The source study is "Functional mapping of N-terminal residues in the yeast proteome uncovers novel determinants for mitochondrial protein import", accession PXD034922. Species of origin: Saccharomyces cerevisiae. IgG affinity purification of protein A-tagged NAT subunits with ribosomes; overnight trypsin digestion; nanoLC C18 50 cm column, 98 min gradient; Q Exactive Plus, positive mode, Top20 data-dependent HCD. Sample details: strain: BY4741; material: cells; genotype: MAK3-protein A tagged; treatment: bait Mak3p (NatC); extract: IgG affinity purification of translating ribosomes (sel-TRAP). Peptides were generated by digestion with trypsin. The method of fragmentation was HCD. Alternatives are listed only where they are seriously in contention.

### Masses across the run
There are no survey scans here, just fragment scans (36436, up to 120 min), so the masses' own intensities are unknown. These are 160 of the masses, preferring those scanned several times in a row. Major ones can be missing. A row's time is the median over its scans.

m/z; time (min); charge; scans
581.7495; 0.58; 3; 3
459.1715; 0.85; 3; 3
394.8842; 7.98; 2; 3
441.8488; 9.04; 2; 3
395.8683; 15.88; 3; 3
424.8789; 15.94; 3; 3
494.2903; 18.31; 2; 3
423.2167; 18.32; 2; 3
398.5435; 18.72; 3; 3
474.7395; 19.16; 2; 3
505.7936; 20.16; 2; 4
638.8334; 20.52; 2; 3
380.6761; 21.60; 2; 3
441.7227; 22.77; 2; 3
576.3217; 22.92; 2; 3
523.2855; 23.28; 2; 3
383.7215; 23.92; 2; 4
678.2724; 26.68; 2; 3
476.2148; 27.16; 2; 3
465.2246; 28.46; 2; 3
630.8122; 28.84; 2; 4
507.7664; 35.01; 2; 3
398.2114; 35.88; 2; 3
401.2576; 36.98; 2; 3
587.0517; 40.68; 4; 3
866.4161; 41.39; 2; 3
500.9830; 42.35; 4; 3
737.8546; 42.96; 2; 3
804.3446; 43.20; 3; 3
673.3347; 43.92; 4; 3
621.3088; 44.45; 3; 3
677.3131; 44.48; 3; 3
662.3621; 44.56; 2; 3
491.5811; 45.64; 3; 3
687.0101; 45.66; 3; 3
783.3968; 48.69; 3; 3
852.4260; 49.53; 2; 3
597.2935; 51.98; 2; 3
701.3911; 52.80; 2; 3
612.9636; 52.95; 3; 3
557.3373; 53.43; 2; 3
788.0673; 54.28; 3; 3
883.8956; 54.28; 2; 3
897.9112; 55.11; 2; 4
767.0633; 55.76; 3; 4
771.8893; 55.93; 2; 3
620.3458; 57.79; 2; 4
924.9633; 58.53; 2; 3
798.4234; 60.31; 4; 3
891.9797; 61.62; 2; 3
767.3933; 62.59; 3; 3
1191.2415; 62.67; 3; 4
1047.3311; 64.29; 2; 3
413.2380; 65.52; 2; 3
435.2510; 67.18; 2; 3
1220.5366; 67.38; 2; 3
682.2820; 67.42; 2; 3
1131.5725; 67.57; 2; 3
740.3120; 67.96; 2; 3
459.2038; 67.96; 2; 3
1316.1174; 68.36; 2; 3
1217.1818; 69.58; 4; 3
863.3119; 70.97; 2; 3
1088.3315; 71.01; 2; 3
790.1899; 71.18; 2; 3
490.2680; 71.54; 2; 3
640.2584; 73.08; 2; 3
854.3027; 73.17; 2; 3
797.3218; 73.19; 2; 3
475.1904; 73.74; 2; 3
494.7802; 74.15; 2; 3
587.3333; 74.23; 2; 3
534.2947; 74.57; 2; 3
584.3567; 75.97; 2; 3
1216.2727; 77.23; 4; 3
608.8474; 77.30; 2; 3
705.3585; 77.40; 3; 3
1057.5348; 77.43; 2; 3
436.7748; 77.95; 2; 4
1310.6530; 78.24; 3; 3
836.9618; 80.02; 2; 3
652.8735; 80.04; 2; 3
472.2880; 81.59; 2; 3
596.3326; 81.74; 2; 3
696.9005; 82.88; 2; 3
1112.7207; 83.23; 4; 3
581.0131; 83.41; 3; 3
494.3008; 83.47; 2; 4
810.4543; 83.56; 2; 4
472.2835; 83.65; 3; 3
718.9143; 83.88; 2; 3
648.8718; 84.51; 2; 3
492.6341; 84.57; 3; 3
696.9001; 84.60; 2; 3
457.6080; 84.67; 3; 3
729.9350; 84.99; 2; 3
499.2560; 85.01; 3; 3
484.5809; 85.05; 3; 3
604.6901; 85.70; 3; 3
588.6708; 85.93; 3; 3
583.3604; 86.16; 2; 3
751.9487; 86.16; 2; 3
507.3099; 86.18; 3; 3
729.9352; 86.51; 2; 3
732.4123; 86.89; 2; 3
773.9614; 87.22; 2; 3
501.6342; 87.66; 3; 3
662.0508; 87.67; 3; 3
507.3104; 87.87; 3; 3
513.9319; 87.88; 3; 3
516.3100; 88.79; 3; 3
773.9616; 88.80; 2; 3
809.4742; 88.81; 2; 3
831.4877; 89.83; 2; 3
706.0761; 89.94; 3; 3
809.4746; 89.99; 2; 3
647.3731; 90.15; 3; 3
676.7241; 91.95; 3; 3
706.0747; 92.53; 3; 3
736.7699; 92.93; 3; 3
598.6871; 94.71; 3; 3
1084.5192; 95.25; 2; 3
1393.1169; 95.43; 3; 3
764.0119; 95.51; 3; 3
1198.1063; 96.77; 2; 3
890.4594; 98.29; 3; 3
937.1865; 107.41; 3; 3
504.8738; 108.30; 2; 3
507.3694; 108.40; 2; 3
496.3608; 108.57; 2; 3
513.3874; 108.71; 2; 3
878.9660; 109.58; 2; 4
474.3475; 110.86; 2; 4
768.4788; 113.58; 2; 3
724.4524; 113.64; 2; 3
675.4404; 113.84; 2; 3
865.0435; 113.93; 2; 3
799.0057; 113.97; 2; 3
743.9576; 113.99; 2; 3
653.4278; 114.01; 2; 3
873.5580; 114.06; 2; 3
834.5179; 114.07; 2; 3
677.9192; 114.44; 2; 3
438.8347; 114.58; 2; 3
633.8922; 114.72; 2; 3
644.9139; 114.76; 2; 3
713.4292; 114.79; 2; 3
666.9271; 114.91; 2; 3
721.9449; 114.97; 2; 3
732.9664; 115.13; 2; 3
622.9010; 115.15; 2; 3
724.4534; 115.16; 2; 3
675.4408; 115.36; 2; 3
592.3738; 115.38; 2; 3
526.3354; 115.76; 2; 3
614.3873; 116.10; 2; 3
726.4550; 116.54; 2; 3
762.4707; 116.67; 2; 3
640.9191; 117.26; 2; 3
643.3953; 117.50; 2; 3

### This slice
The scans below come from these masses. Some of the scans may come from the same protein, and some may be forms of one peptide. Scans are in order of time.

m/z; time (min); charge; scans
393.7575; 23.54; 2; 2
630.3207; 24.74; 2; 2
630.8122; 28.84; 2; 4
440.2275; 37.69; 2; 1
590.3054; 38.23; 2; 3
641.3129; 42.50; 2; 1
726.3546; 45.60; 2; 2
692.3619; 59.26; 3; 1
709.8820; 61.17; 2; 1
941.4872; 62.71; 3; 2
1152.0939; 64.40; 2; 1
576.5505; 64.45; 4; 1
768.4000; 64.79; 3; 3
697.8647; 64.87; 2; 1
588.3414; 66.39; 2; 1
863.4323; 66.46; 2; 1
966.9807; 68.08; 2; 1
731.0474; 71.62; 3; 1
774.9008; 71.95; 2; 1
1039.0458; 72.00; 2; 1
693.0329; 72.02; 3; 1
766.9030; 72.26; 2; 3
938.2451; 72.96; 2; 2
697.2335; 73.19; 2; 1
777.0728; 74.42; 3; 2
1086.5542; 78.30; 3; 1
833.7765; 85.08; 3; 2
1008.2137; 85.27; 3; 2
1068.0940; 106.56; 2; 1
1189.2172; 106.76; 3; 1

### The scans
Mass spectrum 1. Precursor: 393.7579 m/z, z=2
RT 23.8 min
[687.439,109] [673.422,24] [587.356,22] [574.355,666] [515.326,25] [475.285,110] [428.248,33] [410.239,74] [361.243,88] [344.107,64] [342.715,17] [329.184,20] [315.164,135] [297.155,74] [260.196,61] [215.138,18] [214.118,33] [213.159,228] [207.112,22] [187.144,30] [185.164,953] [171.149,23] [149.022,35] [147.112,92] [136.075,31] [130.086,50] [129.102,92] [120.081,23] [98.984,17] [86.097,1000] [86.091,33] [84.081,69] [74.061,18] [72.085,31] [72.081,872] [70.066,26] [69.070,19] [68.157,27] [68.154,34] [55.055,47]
Annotation: y1 (147.11); y2 (260.20); y3 (361.24); y4 (475.29); y5 (574.36); y6 (687.44); b2 (213.16); y1-H2O (129.10); y1-NH3 (130.09); a2 (185.16); int. TL-CO (187.14); int. VN (214.12); int. TL (215.14); int. VNT-H2O (297.16); int. VNT (315.16); int. NTL (329.18); int. IVNT (428.25); imm(V) (72.08); imm(T) (74.06); imm(K-NH3) (84.08); imm(L/I) (86.10)
Candidate: VIVNTLK
Confidence: confident
Source protein: N-alpha-acetyltransferase 35, NatC auxiliary subunit (MAK10, Q02197)

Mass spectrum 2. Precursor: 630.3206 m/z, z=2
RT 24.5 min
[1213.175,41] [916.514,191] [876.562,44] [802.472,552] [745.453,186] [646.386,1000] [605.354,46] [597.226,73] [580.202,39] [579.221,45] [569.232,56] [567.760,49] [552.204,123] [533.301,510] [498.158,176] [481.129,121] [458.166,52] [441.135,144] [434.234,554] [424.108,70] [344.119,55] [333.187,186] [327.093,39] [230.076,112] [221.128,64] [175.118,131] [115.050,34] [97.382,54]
Annotation: y1 (175.12); y3 (333.19); y4 (434.23); y5 (533.30); y6 (646.39); y7 (745.45); y8 (802.47); y9 (916.51); b2 (115.05); b3 (230.08); b4 (344.12); b5 (458.17); b4-NH3 (327.09); b5-NH3 (441.14); b6-NH3 (498.16); b7-NH3 (597.23)
Candidate: GGDNNGVLVTGTR
Confidence: confident
Source protein: N-alpha-acetyltransferase 35, NatC auxiliary subunit (MAK10, Q02197)

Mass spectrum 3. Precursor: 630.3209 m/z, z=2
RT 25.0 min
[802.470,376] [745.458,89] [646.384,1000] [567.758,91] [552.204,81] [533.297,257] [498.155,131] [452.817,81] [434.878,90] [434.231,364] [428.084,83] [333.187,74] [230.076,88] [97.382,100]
The same precursor as scan 2. Recurring here: scan 2's b3, y3, y4, y5, y6, y7 and y8.
Annotation: y3 (333.19); y4 (434.23); y5 (533.30); y6 (646.38); y7 (745.46); y8 (802.47); b3 (230.08); b6-NH3 (498.16)
Candidate: GGDNNGVLVTGTR
Confidence: confident
Source protein: N-alpha-acetyltransferase 35, NatC auxiliary subunit (MAK10, Q02197)

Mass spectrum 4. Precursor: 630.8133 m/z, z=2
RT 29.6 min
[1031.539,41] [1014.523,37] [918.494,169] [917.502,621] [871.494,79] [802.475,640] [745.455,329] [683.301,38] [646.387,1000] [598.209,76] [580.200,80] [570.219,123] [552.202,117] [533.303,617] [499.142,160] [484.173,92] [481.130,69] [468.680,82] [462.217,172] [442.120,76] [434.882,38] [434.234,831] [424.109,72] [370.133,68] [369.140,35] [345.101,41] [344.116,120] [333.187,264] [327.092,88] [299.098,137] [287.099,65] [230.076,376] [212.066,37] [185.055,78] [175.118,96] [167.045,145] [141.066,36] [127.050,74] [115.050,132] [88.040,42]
Relative to scan 3, this peptide measures about 0.98 Da heavier. Shared peaks include that scan's b3, y3, y4, y5, y6, y7 and y8.
Annotation: y1 (175.12); y3 (333.19); y4 (434.23); y5 (533.30); y6 (646.39); y7 (745.46); y8 (802.48); y9 (917.50); y10 (1031.54); b2 (115.05); b3 (230.08); b4 (344.12); y10-NH3 (1014.52); b3-H2O (212.07); b4-NH3 (327.09); b5-NH3 (442.12); b6-NH3 (499.14); b7-NH3 (598.21); int. GDN (287.10); int. DNN[Deamidated] (345.10); imm(D) (88.04)
Candidate: GGDNN[Deamidated]GVLVTGTR
Confidence: confident
Source protein: N-alpha-acetyltransferase 35, NatC auxiliary subunit (MAK10, Q02197)

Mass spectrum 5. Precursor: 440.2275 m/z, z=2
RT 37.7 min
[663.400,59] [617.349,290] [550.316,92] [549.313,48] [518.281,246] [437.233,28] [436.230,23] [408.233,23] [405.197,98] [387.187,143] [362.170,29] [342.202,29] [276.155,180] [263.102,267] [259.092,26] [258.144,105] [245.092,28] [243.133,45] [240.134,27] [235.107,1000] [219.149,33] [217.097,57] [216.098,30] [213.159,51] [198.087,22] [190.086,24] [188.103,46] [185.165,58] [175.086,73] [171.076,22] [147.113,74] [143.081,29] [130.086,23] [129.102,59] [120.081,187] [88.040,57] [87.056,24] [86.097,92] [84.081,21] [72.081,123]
Annotation: y1 (147.11); y2 (276.16); y3 (405.20); y4 (518.28); y5 (617.35); b2 (263.10); b3 (362.17); y1-H2O (129.10); y1-NH3 (130.09); y2-H2O (258.14); y3-H2O (387.19); b2-H2O (245.09); a1 (88.04); a2 (235.11); int. VI-CO (185.17); int. VI (213.16); int. IE (243.13); int. EE (259.09); int. VIE (342.20); imm(V) (72.08); imm(K-NH3) (84.08); imm(L/I) (86.10); imm(F) (120.08)
Candidate: DFVIEEK
Confidence: confident
Source protein: N-alpha-acetyltransferase 35, NatC auxiliary subunit (MAK10, Q02197)

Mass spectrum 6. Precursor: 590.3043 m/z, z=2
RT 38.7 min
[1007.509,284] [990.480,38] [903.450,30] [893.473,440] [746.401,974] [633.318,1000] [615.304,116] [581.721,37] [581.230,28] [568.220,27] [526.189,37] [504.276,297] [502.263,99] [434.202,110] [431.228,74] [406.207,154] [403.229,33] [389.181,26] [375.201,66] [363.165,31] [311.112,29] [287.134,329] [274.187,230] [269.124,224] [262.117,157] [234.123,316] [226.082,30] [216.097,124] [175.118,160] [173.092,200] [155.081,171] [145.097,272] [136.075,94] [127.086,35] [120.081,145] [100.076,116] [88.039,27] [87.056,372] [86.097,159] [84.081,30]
Annotation: y1 (175.12); y2 (274.19); y3 (403.23); y4 (504.28); y5 (633.32); y6 (746.40); y7 (893.47); y8 (1007.51); b2 (173.09); b3 (287.13); b4 (434.20); y5-H2O (615.30); y8-NH3 (990.48); b2-H2O (155.08); b3-H2O (269.12); a2 (145.10); a4 (406.21); int. TN (216.10); int. NF-CO (234.12); int. NF (262.12); int. TNF (363.17); int. NFI (375.20); imm(L/I) (86.10); imm(N) (87.06); imm(F) (120.08)
Candidate: ATNFIETEVR
Confidence: confident
Source protein: N-alpha-acetyltransferase 35, NatC auxiliary subunit (MAK10, Q02197)

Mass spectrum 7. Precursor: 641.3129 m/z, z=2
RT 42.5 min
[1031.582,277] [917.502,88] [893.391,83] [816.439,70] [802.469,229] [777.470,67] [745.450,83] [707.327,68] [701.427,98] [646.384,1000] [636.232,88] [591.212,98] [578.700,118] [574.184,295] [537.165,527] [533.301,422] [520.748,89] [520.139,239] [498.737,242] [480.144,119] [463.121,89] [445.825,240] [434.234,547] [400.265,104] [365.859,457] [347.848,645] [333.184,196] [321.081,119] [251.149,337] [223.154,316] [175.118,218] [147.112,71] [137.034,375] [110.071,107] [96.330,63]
Compared with scan 3, this peptide measures about 21.98 Da heavier. Recurring here: that scan's y3, y4, y5, y6, y7 and y8.
Annotation: y1 (175.12); y3 (333.18); y4 (434.23); y5 (533.30); y6 (646.38); y7 (745.45); y8 (802.47); b5 (480.14); b6 (537.17); b7 (636.23); b5-NH3 (463.12); b6-NH3 (520.14)
Candidate: GGDNNGVLVTGTR + a sodium ion in place of a proton (+21.982 Da) (site open)
Confidence: fairly confident
Source protein: N-alpha-acetyltransferase 35, NatC auxiliary subunit (MAK10, Q02197)

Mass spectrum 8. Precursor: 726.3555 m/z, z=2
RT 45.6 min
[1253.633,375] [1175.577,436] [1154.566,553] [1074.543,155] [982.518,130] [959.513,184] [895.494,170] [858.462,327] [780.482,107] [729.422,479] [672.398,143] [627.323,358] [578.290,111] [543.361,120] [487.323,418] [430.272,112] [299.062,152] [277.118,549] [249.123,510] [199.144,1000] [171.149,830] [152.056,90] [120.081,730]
Annotation: y4 (430.27); y5 (543.36); y6 (672.40); y7 (729.42); y8 (858.46); y9 (959.51); y10 (1074.54); y11 (1175.58); b2 (277.12); a2 (249.12); imm(F) (120.08)
Candidate: FETDTEGEIAAIR
Confidence: confident
Source protein: C-1-tetrahydrofolate synthase, cytoplasmic (ADE3, P07245)

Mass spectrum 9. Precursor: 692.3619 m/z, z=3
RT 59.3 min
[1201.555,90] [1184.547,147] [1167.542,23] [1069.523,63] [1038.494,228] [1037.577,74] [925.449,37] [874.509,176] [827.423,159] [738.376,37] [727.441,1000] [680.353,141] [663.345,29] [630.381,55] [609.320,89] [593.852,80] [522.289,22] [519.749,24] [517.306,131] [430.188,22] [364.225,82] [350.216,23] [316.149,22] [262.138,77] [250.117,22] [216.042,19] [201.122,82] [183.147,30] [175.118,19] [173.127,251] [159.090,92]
Annotation: y1 (175.12); y4 (517.31); y6 (727.44); y6(2+) (364.23); y7 (874.51); y8 (1037.58); b3 (350.22); b7 (738.38); b9 (1038.49); b9(2+) (519.75); b10 (1201.56); b6-H2O (663.35); imm(W) (159.09)
Candidate: LVHTTEGWNYFPIQTLR
Confidence: fairly confident
Source protein: N-alpha-acetyltransferase 35, NatC auxiliary subunit (MAK10, Q02197)

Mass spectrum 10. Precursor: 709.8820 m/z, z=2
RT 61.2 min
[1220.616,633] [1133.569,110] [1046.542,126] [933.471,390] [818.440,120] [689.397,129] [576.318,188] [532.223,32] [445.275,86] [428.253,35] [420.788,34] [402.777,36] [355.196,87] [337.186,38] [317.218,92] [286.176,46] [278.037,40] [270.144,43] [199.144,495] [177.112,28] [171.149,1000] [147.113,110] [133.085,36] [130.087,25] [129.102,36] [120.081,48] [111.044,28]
Annotation: y1 (147.11); y3 (317.22); y4 (445.28); y5 (576.32); y6 (689.40); y7 (818.44); y8 (933.47); y9 (1046.54); y10 (1133.57); y11 (1220.62); b2 (199.14); b3 (286.18); y1-H2O (129.10); y1-NH3 (130.09); y4-NH3 (428.25); b4-H2O (355.20); a2 (171.15)
Candidate: VVSSIDEIMQGIK
Confidence: confident
Source protein: N-alpha-acetyltransferase 35, NatC auxiliary subunit (MAK10, Q02197)

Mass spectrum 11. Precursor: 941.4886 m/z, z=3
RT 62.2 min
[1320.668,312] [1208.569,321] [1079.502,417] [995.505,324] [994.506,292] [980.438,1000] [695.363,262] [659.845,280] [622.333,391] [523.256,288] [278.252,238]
Annotation: y9 (980.44); y10 (1079.50); b5 (523.26); b6 (622.33); b10 (994.51); b13(2+) (659.85); b14(2+) (695.36); b10+i (995.51)
Candidate: SIQGHVPGFAPNLAIIQVGNRPDSATY
Confidence: fairly confident
Source protein: C-1-tetrahydrofolate synthase, cytoplasmic (ADE3, P07245)

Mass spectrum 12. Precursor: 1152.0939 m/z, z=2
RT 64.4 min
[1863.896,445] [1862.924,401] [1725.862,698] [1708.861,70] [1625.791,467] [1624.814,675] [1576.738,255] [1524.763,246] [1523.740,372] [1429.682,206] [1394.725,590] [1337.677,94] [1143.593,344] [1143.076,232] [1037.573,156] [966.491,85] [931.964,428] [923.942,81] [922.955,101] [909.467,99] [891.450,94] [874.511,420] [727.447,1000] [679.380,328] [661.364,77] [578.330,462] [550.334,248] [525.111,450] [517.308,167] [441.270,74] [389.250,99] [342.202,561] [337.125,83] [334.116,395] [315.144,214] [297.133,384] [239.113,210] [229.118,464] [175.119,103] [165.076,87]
Compared with scan 9, this peptide measures about 228.11 Da heavier. Shared peaks include that scan's y1, y4, y6, y7 and y8. Moved by the same mass: scan 9's b3 to 578.33 (b5 here), b7 to 966.49 (b9 here), b10 to 1429.68 (b12 here).
Annotation: y1 (175.12); y3 (389.25); y4 (517.31); y6 (727.45); y7 (874.51); y8 (1037.57); y11 (1394.73); y13 (1624.81); y14 (1725.86); y15 (1862.92); y15(2+) (931.96); b2 (229.12); b3 (342.20); b4 (441.27); b5 (578.33); b6 (679.38); b8 (909.47); b9 (966.49); b12 (1429.68); b13 (1576.74); y15-H2O(2+) (922.96); b6-H2O (661.36); b8-H2O (891.45); a5 (550.33); precursor-H2O(2+) (1143.08); precursor-NH3(2+) (1143.59); int. HT (239.11)
Candidate: VELVHTTEGWNYFPIQTLR
Confidence: confident
Source protein: N-alpha-acetyltransferase 35, NatC auxiliary subunit (MAK10, Q02197)

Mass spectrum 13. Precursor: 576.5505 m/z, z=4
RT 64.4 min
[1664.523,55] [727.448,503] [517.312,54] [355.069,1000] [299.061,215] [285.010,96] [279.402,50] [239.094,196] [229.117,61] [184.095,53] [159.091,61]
Same neutral mass as scan 12, at another charge and at about the same time. Shared peaks include that scan's b2, y4 and y6.
Annotation: y4 (517.31); y6 (727.45); b2 (229.12); imm(W) (159.09)
Candidate: VELVHTTEGWNYFPIQTLR
Confidence: tentative
Source protein: N-alpha-acetyltransferase 35, NatC auxiliary subunit (MAK10, Q02197), if the peptide is right

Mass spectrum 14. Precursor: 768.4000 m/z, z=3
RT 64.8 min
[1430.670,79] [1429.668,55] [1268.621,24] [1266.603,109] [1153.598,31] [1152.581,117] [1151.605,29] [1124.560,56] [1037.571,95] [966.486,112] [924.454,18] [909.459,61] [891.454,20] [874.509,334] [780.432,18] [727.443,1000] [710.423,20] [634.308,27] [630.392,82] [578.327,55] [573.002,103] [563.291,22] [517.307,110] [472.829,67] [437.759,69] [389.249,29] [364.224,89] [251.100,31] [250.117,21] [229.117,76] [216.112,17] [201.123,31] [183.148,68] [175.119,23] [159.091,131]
The same neutral mass as scan 12, in a different charge state and at about the same time. The peaks in common include that scan's b9, b12, y1, y3, y4, y6, y7 and y8.
Annotation: y1 (175.12); y3 (389.25); y4 (517.31); y5 (630.39); y6 (727.44); y6(2+) (364.22); y7 (874.51); y7(2+) (437.76); y8 (1037.57); y9 (1151.61); b2 (229.12); b5 (578.33); b8 (909.46); b9 (966.49); b11 (1266.60); b12 (1429.67); y6-NH3 (710.42); b8-H2O (891.45); a2 (201.12); imm(W) (159.09); b12+i (1430.67)
Candidate: VELVHTTEGWNYFPIQTLR
Confidence: confident
Source protein: N-alpha-acetyltransferase 35, NatC auxiliary subunit (MAK10, Q02197)

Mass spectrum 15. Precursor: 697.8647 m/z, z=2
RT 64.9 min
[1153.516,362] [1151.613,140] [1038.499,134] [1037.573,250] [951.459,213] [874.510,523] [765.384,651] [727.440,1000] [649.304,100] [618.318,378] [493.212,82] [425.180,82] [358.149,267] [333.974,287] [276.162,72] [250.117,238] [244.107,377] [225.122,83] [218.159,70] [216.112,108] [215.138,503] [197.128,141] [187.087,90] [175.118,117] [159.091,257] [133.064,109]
Compared with scan 9, this peptide measures about 680.35 Da lighter. The peaks in common include scan 9's y1, y6, y7 and y8. Shifted by that mass: that scan's b9 to 358.15 (b3 here).
Annotation: y1 (175.12); y6 (727.44); y7 (874.51); y8 (1037.57); y9 (1151.61); b2 (244.11); b3 (358.15); a2 (216.11); int. TL-H2O (197.13); int. TL (215.14); int. NYF (425.18); imm(W) (159.09)
Candidate: GWNYFPIQTLR
Confidence: confident
Source protein: N-alpha-acetyltransferase 35, NatC auxiliary subunit (MAK10, Q02197)

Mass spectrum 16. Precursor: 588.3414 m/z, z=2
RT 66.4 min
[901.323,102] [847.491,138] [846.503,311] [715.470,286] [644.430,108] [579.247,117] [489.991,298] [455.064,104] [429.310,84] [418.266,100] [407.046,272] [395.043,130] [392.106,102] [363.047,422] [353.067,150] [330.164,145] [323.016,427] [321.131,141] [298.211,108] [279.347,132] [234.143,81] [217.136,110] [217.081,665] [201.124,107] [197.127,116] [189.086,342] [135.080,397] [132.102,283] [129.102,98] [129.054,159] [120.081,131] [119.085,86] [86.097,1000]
Annotation: y2 (234.14); y4 (418.27); y6 (644.43); y7 (715.47); y8 (846.50); b2 (217.08); b3 (330.16); y1-H2O (129.10); a2 (189.09); int. LS (201.12); int. AIL (298.21); imm(L/I) (86.10)
Candidate: SELMAILALSK
Confidence: confident
Source protein: C-1-tetrahydrofolate synthase, cytoplasmic (ADE3, P07245) (or a close relative)

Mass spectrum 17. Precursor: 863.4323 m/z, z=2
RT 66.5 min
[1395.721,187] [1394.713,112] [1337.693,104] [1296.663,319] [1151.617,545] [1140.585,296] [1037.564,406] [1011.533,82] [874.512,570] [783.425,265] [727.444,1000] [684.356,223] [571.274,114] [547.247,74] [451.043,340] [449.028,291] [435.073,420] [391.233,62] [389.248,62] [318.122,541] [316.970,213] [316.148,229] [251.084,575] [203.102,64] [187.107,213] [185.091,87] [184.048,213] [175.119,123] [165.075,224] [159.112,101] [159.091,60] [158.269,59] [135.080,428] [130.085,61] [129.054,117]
Compared with scan 15, this peptide measures about 331.14 Da heavier. Recurring here: scan 15's y1, y6, y7, y8 and y9.
Annotation: y1 (175.12); y3 (389.25); y6 (727.44); y7 (874.51); y8 (1037.56); y9 (1151.62); y10 (1337.69); y11 (1394.71); b2 (203.10); b2-H2O (185.09); imm(W) (159.09); y11+i (1395.72)
Candidate: TTEGWNYFPIQTLR
Confidence: confident
Source protein: N-alpha-acetyltransferase 35, NatC auxiliary subunit (MAK10, Q02197)

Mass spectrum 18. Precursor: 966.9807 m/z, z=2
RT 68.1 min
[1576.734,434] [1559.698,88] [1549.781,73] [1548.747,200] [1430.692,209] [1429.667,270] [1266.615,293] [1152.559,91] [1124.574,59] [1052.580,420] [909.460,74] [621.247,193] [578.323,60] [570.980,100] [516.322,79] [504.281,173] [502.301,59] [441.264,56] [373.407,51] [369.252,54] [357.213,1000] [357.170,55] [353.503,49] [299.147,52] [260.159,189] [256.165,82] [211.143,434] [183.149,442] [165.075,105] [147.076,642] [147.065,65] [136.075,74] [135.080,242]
Compared with scan 12, this peptide measures about 370.23 Da lighter. Shared peaks include that scan's b4, b5, b8, b12 and b13. Moved by the same mass: scan 12's y4 to 147.08 (y1 here), y6 to 357.21 (y3 here), y7 to 504.28 (y4 here).
Annotation: y1 (147.08); y2 (260.16); y3 (357.21); y4 (504.28); b4 (441.26); b5 (578.32); b8 (909.46); b10 (1152.56); b11 (1266.62); b12 (1429.67); b13 (1576.73); b13-NH3 (1559.70); a10 (1124.57); a13 (1548.75); int. PI-CO (183.15); int. PI (211.14); imm(Y) (136.08)
Candidate: VELVHTTEGWNYFPIQ
Confidence: confident
Source protein: N-alpha-acetyltransferase 35, NatC auxiliary subunit (MAK10, Q02197)

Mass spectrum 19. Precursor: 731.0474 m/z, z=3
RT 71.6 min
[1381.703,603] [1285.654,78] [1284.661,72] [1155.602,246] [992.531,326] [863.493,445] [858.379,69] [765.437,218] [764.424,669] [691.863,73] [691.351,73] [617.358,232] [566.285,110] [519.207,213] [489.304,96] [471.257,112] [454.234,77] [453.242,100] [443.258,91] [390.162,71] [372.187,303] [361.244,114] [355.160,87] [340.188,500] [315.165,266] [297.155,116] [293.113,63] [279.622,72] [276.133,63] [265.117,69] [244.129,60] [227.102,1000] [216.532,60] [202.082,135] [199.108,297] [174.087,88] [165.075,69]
Annotation: y3 (361.24); y4 (489.30); y5 (617.36); y6 (764.42); y7 (863.49); y8 (992.53); y9 (1155.60); y10 (1284.66); y11 (1381.70); y11(2+) (691.35); b2 (202.08); b3 (315.17); b4 (372.19); b5 (471.26); b3-H2O (297.16); b4-NH3 (355.16); b5-H2O (453.24); b5-NH3 (454.23); a2 (174.09); a5 (443.26); int. PE-CO (199.11); int. PE (227.10); int. EY-CO (265.12); int. FQ (276.13); int. EY (293.11); int. PEL (340.19); int. PEY (390.16); int. PEYE (519.21); int. PELPE (566.29); y10+i (1285.65)
Candidate: NSIGVPELPEYEVFQQTLK
Confidence: confident
Source protein: N-alpha-acetyltransferase 35, NatC auxiliary subunit (MAK10, Q02197)

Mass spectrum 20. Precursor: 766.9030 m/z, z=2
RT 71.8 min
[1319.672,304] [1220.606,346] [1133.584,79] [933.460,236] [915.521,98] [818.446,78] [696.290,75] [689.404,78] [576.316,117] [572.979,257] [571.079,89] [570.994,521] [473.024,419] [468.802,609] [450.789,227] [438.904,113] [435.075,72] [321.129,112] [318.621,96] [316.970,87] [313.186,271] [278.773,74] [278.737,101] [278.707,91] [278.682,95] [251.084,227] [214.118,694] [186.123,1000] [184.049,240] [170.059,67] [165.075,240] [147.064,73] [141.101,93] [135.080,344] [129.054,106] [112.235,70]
Compared with scan 10, the neutral mass is about 114.04 Da heavier. Shared peaks include that scan's y5, y6, y7, y8, y10 and y11. Moved by the same mass: that scan's b2 to 313.19 (b3 here).
Annotation: y5 (576.32); y6 (689.40); y7 (818.45); y8 (933.46); y10 (1133.58); y11 (1220.61); y12 (1319.67); b2 (214.12); b3 (313.19); a2 (186.12)
Candidate: NVVSSIDEIMQGIK
Confidence: confident
Source protein: N-alpha-acetyltransferase 35, NatC auxiliary subunit (MAK10, Q02197)

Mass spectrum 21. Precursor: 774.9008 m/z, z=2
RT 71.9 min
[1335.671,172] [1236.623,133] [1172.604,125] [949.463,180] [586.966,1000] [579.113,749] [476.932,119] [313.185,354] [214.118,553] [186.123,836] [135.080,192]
Against scan 20, the neutral mass is about 16.00 Da heavier. Shared peaks include scan 20's b2 and b3. Shifted by that mass: scan 20's y8 to 949.46, y11 to 1236.62, y12 to 1335.67.
Annotation: y8 (949.46); y11 (1236.62); y12 (1335.67); b2 (214.12); b3 (313.19); y11-CH4SO (1172.60); a2 (186.12)
Candidate: NVVSSIDEIM[Oxidation]QGIK
Confidence: tentative
Source protein: N-alpha-acetyltransferase 35, NatC auxiliary subunit (MAK10, Q02197), if the peptide is right

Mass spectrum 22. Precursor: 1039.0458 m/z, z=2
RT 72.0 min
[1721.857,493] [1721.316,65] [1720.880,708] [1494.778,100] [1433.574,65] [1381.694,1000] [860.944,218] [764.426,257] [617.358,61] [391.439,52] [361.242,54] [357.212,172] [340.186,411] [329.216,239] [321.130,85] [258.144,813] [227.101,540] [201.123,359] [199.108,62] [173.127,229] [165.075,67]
Compared with scan 19, the neutral mass is about 114.04 Da lighter. The peaks in common include that scan's y3, y5, y6 and y11. Shifted by that mass: that scan's b3 to 201.12 (b2 here), b4 to 258.14 (b3 here), b5 to 357.21 (b4 here).
Annotation: y3 (361.24); y5 (617.36); y6 (764.43); y11 (1381.69); y12 (1494.78); y14 (1720.88); y14(2+) (860.94); b2 (201.12); b3 (258.14); b4 (357.21); a2 (173.13); a4 (329.22); int. PE-CO (199.11); int. PE (227.10); int. PEL (340.19)
Candidate: SIGVPELPEYEVFQQTLK
Confidence: fairly confident
Source protein: N-alpha-acetyltransferase 35, NatC auxiliary subunit (MAK10, Q02197)

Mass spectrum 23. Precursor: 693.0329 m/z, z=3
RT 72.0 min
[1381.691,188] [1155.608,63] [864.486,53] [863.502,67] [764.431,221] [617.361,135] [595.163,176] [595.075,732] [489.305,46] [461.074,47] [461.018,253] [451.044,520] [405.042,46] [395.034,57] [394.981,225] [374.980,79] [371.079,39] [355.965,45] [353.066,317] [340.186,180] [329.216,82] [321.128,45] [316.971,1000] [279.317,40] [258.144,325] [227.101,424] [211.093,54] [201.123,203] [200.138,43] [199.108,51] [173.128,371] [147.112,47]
The same neutral mass as scan 22, at another charge and at about the same time. The peaks in common include that scan's b2, b3, y5, y6 and y11.
Annotation: y1 (147.11); y4 (489.31); y5 (617.36); y6 (764.43); y7 (863.50); y9 (1155.61); y11 (1381.69); b2 (201.12); b3 (258.14); a2 (173.13); int. PEL (340.19)
Candidate: SIGVPELPEYEVFQQTLK
Confidence: confident
Source protein: N-alpha-acetyltransferase 35, NatC auxiliary subunit (MAK10, Q02197)

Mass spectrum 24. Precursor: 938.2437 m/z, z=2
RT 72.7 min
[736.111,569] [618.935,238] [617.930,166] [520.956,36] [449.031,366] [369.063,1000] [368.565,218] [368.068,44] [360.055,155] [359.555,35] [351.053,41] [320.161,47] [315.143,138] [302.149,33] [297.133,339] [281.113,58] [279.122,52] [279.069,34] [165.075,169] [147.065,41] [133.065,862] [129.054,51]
Annotation: none
Candidate: not identified

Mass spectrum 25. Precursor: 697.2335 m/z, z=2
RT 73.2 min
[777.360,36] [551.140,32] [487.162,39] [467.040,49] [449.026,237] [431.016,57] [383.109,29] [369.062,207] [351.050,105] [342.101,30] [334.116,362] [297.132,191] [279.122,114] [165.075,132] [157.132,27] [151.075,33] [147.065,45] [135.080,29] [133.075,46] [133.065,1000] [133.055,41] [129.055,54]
Annotation: none
Candidate: none found

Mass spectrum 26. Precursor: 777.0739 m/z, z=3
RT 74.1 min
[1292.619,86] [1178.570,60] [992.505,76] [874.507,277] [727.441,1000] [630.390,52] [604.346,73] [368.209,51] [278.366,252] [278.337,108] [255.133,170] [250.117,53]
Annotation: y5 (630.39); y6 (727.44); y7 (874.51); b2 (255.13); b5 (604.35); b9 (992.51); b10 (1178.57); b11 (1292.62)
Candidate: [Delta:H(2)C(2)]-VELVHTTEGWNYFPIQTLR
Confidence: tentative
Source protein: N-alpha-acetyltransferase 35, NatC auxiliary subunit (MAK10, Q02197), if the peptide is right

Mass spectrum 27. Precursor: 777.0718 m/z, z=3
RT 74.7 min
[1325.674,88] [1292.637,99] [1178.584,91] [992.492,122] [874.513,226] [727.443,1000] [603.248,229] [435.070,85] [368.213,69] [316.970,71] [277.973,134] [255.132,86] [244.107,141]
Annotation: y6 (727.44); y7 (874.51); b2 (255.13); b3 (368.21); b9 (992.49); b10 (1178.58); b11 (1292.64); int. GW (244.11)
Candidate: [Delta:H(2)C(2)]-VELVHTTEGWNYFPIQTLR
Confidence: doubtful
Source protein: N-alpha-acetyltransferase 35, NatC auxiliary subunit (MAK10, Q02197), if the peptide is right

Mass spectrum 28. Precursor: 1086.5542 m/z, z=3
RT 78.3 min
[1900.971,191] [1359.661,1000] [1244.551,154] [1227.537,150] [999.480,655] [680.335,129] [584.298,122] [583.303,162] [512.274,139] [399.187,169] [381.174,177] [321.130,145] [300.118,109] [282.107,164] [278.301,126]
Annotation: y12 (1359.66); y12(2+) (680.34); y17 (1900.97); b3 (300.12); b4 (399.19); b5 (512.27); b6 (583.30); b3-H2O (282.11); b4-H2O (381.17)
Candidate: DPSVLAESSTIQKPMLSLPSSFLNTSMTFK with an M+1 precursor
Confidence: tentative
Source protein: Probable serine/threonine-protein kinase HSL1 (HSL1, P34244), if the peptide is right

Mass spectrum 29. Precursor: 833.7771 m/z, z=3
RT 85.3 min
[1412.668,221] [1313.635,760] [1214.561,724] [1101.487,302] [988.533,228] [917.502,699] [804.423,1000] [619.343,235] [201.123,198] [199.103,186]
Annotation: y5 (619.34); y7 (804.42); y8 (917.50); y9 (988.53); b10 (1101.49); b11 (1214.56); b12 (1313.64); a2 (201.12)
Candidate: DIASYLHDADIVVVAIGQPEFVK
Confidence: fairly confident
Source protein: C-1-tetrahydrofolate synthase, cytoplasmic (ADE3, P07245)

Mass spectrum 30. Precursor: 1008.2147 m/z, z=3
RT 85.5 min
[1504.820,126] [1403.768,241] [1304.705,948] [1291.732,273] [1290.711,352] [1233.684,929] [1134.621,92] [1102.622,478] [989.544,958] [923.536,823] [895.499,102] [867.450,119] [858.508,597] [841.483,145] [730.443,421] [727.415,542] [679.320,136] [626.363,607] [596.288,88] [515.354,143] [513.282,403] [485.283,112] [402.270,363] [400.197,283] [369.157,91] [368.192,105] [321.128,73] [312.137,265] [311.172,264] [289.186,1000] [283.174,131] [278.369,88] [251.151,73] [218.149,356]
Annotation: y2 (218.15); y3 (289.19); y4 (402.27); y5 (515.35); y7 (730.44); y8 (858.51); y9 (989.54); y10 (1102.62); y12 (1304.71); y13 (1403.77); y14 (1504.82); b3 (400.20); b4 (513.28); b5 (626.36); b6 (727.42); b8 (923.54); b11 (1134.62); b12 (1233.68); b13 (1290.71); y8-NH3 (841.48); a4 (485.28); int. HL (251.15); int. VPGG (311.17); int. PGGVG (368.19)
Candidate: YVHLITPVPGGVGPMTVAMLMQNTLIAAK
Confidence: confident
Source protein: C-1-tetrahydrofolate synthase, cytoplasmic (ADE3, P07245)

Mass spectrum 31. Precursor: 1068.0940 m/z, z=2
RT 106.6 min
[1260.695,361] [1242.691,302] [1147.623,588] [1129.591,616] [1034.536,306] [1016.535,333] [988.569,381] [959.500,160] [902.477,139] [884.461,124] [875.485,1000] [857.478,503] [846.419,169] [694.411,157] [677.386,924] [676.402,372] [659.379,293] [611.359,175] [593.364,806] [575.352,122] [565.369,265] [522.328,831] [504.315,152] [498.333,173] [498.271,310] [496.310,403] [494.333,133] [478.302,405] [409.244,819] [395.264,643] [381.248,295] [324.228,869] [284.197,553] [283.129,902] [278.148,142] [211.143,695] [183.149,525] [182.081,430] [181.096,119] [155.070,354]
Annotation: y1 (182.08); y2 (283.13); y6 (677.39); y8 (875.49); y9 (988.57); b3 (284.20); b5 (498.33); b11 (1034.54); b12 (1147.62); b13 (1260.70); y6-H2O (659.38); y8-H2O (857.48); b6-H2O (611.36); b9-H2O (902.48); b10-H2O (959.50); b11-H2O (1016.54); b13-H2O (1242.69); int. IP-CO (183.15); int. IP (211.14); int. LIP (324.23); int. GLIP (381.25); int. PLLA (395.26); int. IPTP (409.24); int. PLLAT (496.31); int. PTPLL (522.33); int. PTPLLA (593.36)
Candidate: GLILTMGSFGGLIPTPLLATY
Confidence: fairly confident
Source protein: Very-long-chain 3-oxoacyl-CoA reductase (IFA38, P38286) (or a close relative)

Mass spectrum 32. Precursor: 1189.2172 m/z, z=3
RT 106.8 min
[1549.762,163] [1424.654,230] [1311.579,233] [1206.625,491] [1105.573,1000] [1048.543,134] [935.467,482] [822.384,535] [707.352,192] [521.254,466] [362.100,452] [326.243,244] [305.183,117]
Annotation: y3 (305.18); y5 (521.25); y7 (707.35); y8 (822.38); y9 (935.47); y10 (1048.54); y11 (1105.57); y12 (1206.63); y15 (1549.76); b3 (326.24); b12 (1311.58); b13 (1424.65); int. MDD (362.10)
Candidate: LLVVGPEDDEDELMDDVMDDLTGLLDSVDTTGK with an M+1 precursor
Confidence: fairly confident
Source protein: Eukaryotic translation initiation factor 5B (FUN12, P39730)

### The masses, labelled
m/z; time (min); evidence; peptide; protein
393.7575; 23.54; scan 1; VIVNTLK; MAK10
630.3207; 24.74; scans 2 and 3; GGDNNGVLVTGTR; MAK10
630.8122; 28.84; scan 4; GGDNN[Deamidated]GVLVTGTR; MAK10
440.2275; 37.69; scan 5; DFVIEEK; MAK10
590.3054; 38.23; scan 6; ATNFIETEVR; MAK10
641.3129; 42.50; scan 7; GGDNNGVLVTGTR with a sodium ion in place of a proton (+21.982 Da) (unlocalised); MAK10
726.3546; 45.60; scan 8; FETDTEGEIAAIR; ADE3
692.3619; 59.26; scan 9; LVHTTEGWNYFPIQTLR; MAK10
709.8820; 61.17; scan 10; VVSSIDEIMQGIK; MAK10
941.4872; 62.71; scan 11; SIQGHVPGFAPNLAIIQVGNRPDSATY; ADE3
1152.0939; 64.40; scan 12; VELVHTTEGWNYFPIQTLR; MAK10
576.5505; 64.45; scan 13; VELVHTTEGWNYFPIQTLR (uncertain); MAK10, if the peptide is right
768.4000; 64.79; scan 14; VELVHTTEGWNYFPIQTLR; MAK10
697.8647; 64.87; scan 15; GWNYFPIQTLR; MAK10
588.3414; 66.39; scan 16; SELMAILALSK; ADE3 (or a close relative)
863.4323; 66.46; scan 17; TTEGWNYFPIQTLR; MAK10
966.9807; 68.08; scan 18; VELVHTTEGWNYFPIQ; MAK10
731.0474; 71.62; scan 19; NSIGVPELPEYEVFQQTLK; MAK10
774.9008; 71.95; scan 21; NVVSSIDEIM[Oxidation]QGIK (uncertain); MAK10, if the peptide is right
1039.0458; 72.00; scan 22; SIGVPELPEYEVFQQTLK; MAK10
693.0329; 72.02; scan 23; SIGVPELPEYEVFQQTLK; MAK10
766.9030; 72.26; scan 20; NVVSSIDEIMQGIK; MAK10
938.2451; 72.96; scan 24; unknown; -
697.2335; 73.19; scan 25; unknown; -
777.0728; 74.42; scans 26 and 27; [Delta:H(2)C(2)]-VELVHTTEGWNYFPIQTLR (only a guess); MAK10, if the peptide is right
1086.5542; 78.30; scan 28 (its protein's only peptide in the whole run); DPSVLAESSTIQKPMLSLPSSFLNTSMTFK with an M+1 precursor (uncertain); HSL1, if the peptide is right (rests on one peptide)
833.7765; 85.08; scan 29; DIASYLHDADIVVVAIGQPEFVK; ADE3
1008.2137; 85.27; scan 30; YVHLITPVPGGVGPMTVAMLMQNTLIAAK; ADE3
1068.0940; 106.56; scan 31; GLILTMGSFGGLIPTPLLATY; IFA38 (or a close relative)
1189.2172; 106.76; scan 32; LLVVGPEDDEDELMDDVMDDLTGLLDSVDTTGK with an M+1 precursor; FUN12

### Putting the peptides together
- Scans 1, 2, 3, 4, 5, 6, 7, 9, 10, 12, 14, 15, 17, 18, 19, 20, 22 and 23: 13 peptides of N-alpha-acetyltransferase 35, NatC auxiliary subunit (MAK10, Q02197). These scans cover residues 591-616, 627-663, 689-695 and 708-726 of its 733 residues. Scans 13, 21, 26 and 27 may belong here too.
- Scans 8, 11, 16, 29 and 30: 5 peptides of C-1-tetrahydrofolate synthase, cytoplasmic (ADE3, P07245). These scans cover residues 25-51, 198-220, 269-297, 572-582 and 771-783 of its 946 residues. 1 of the peptides could also come from a close relative.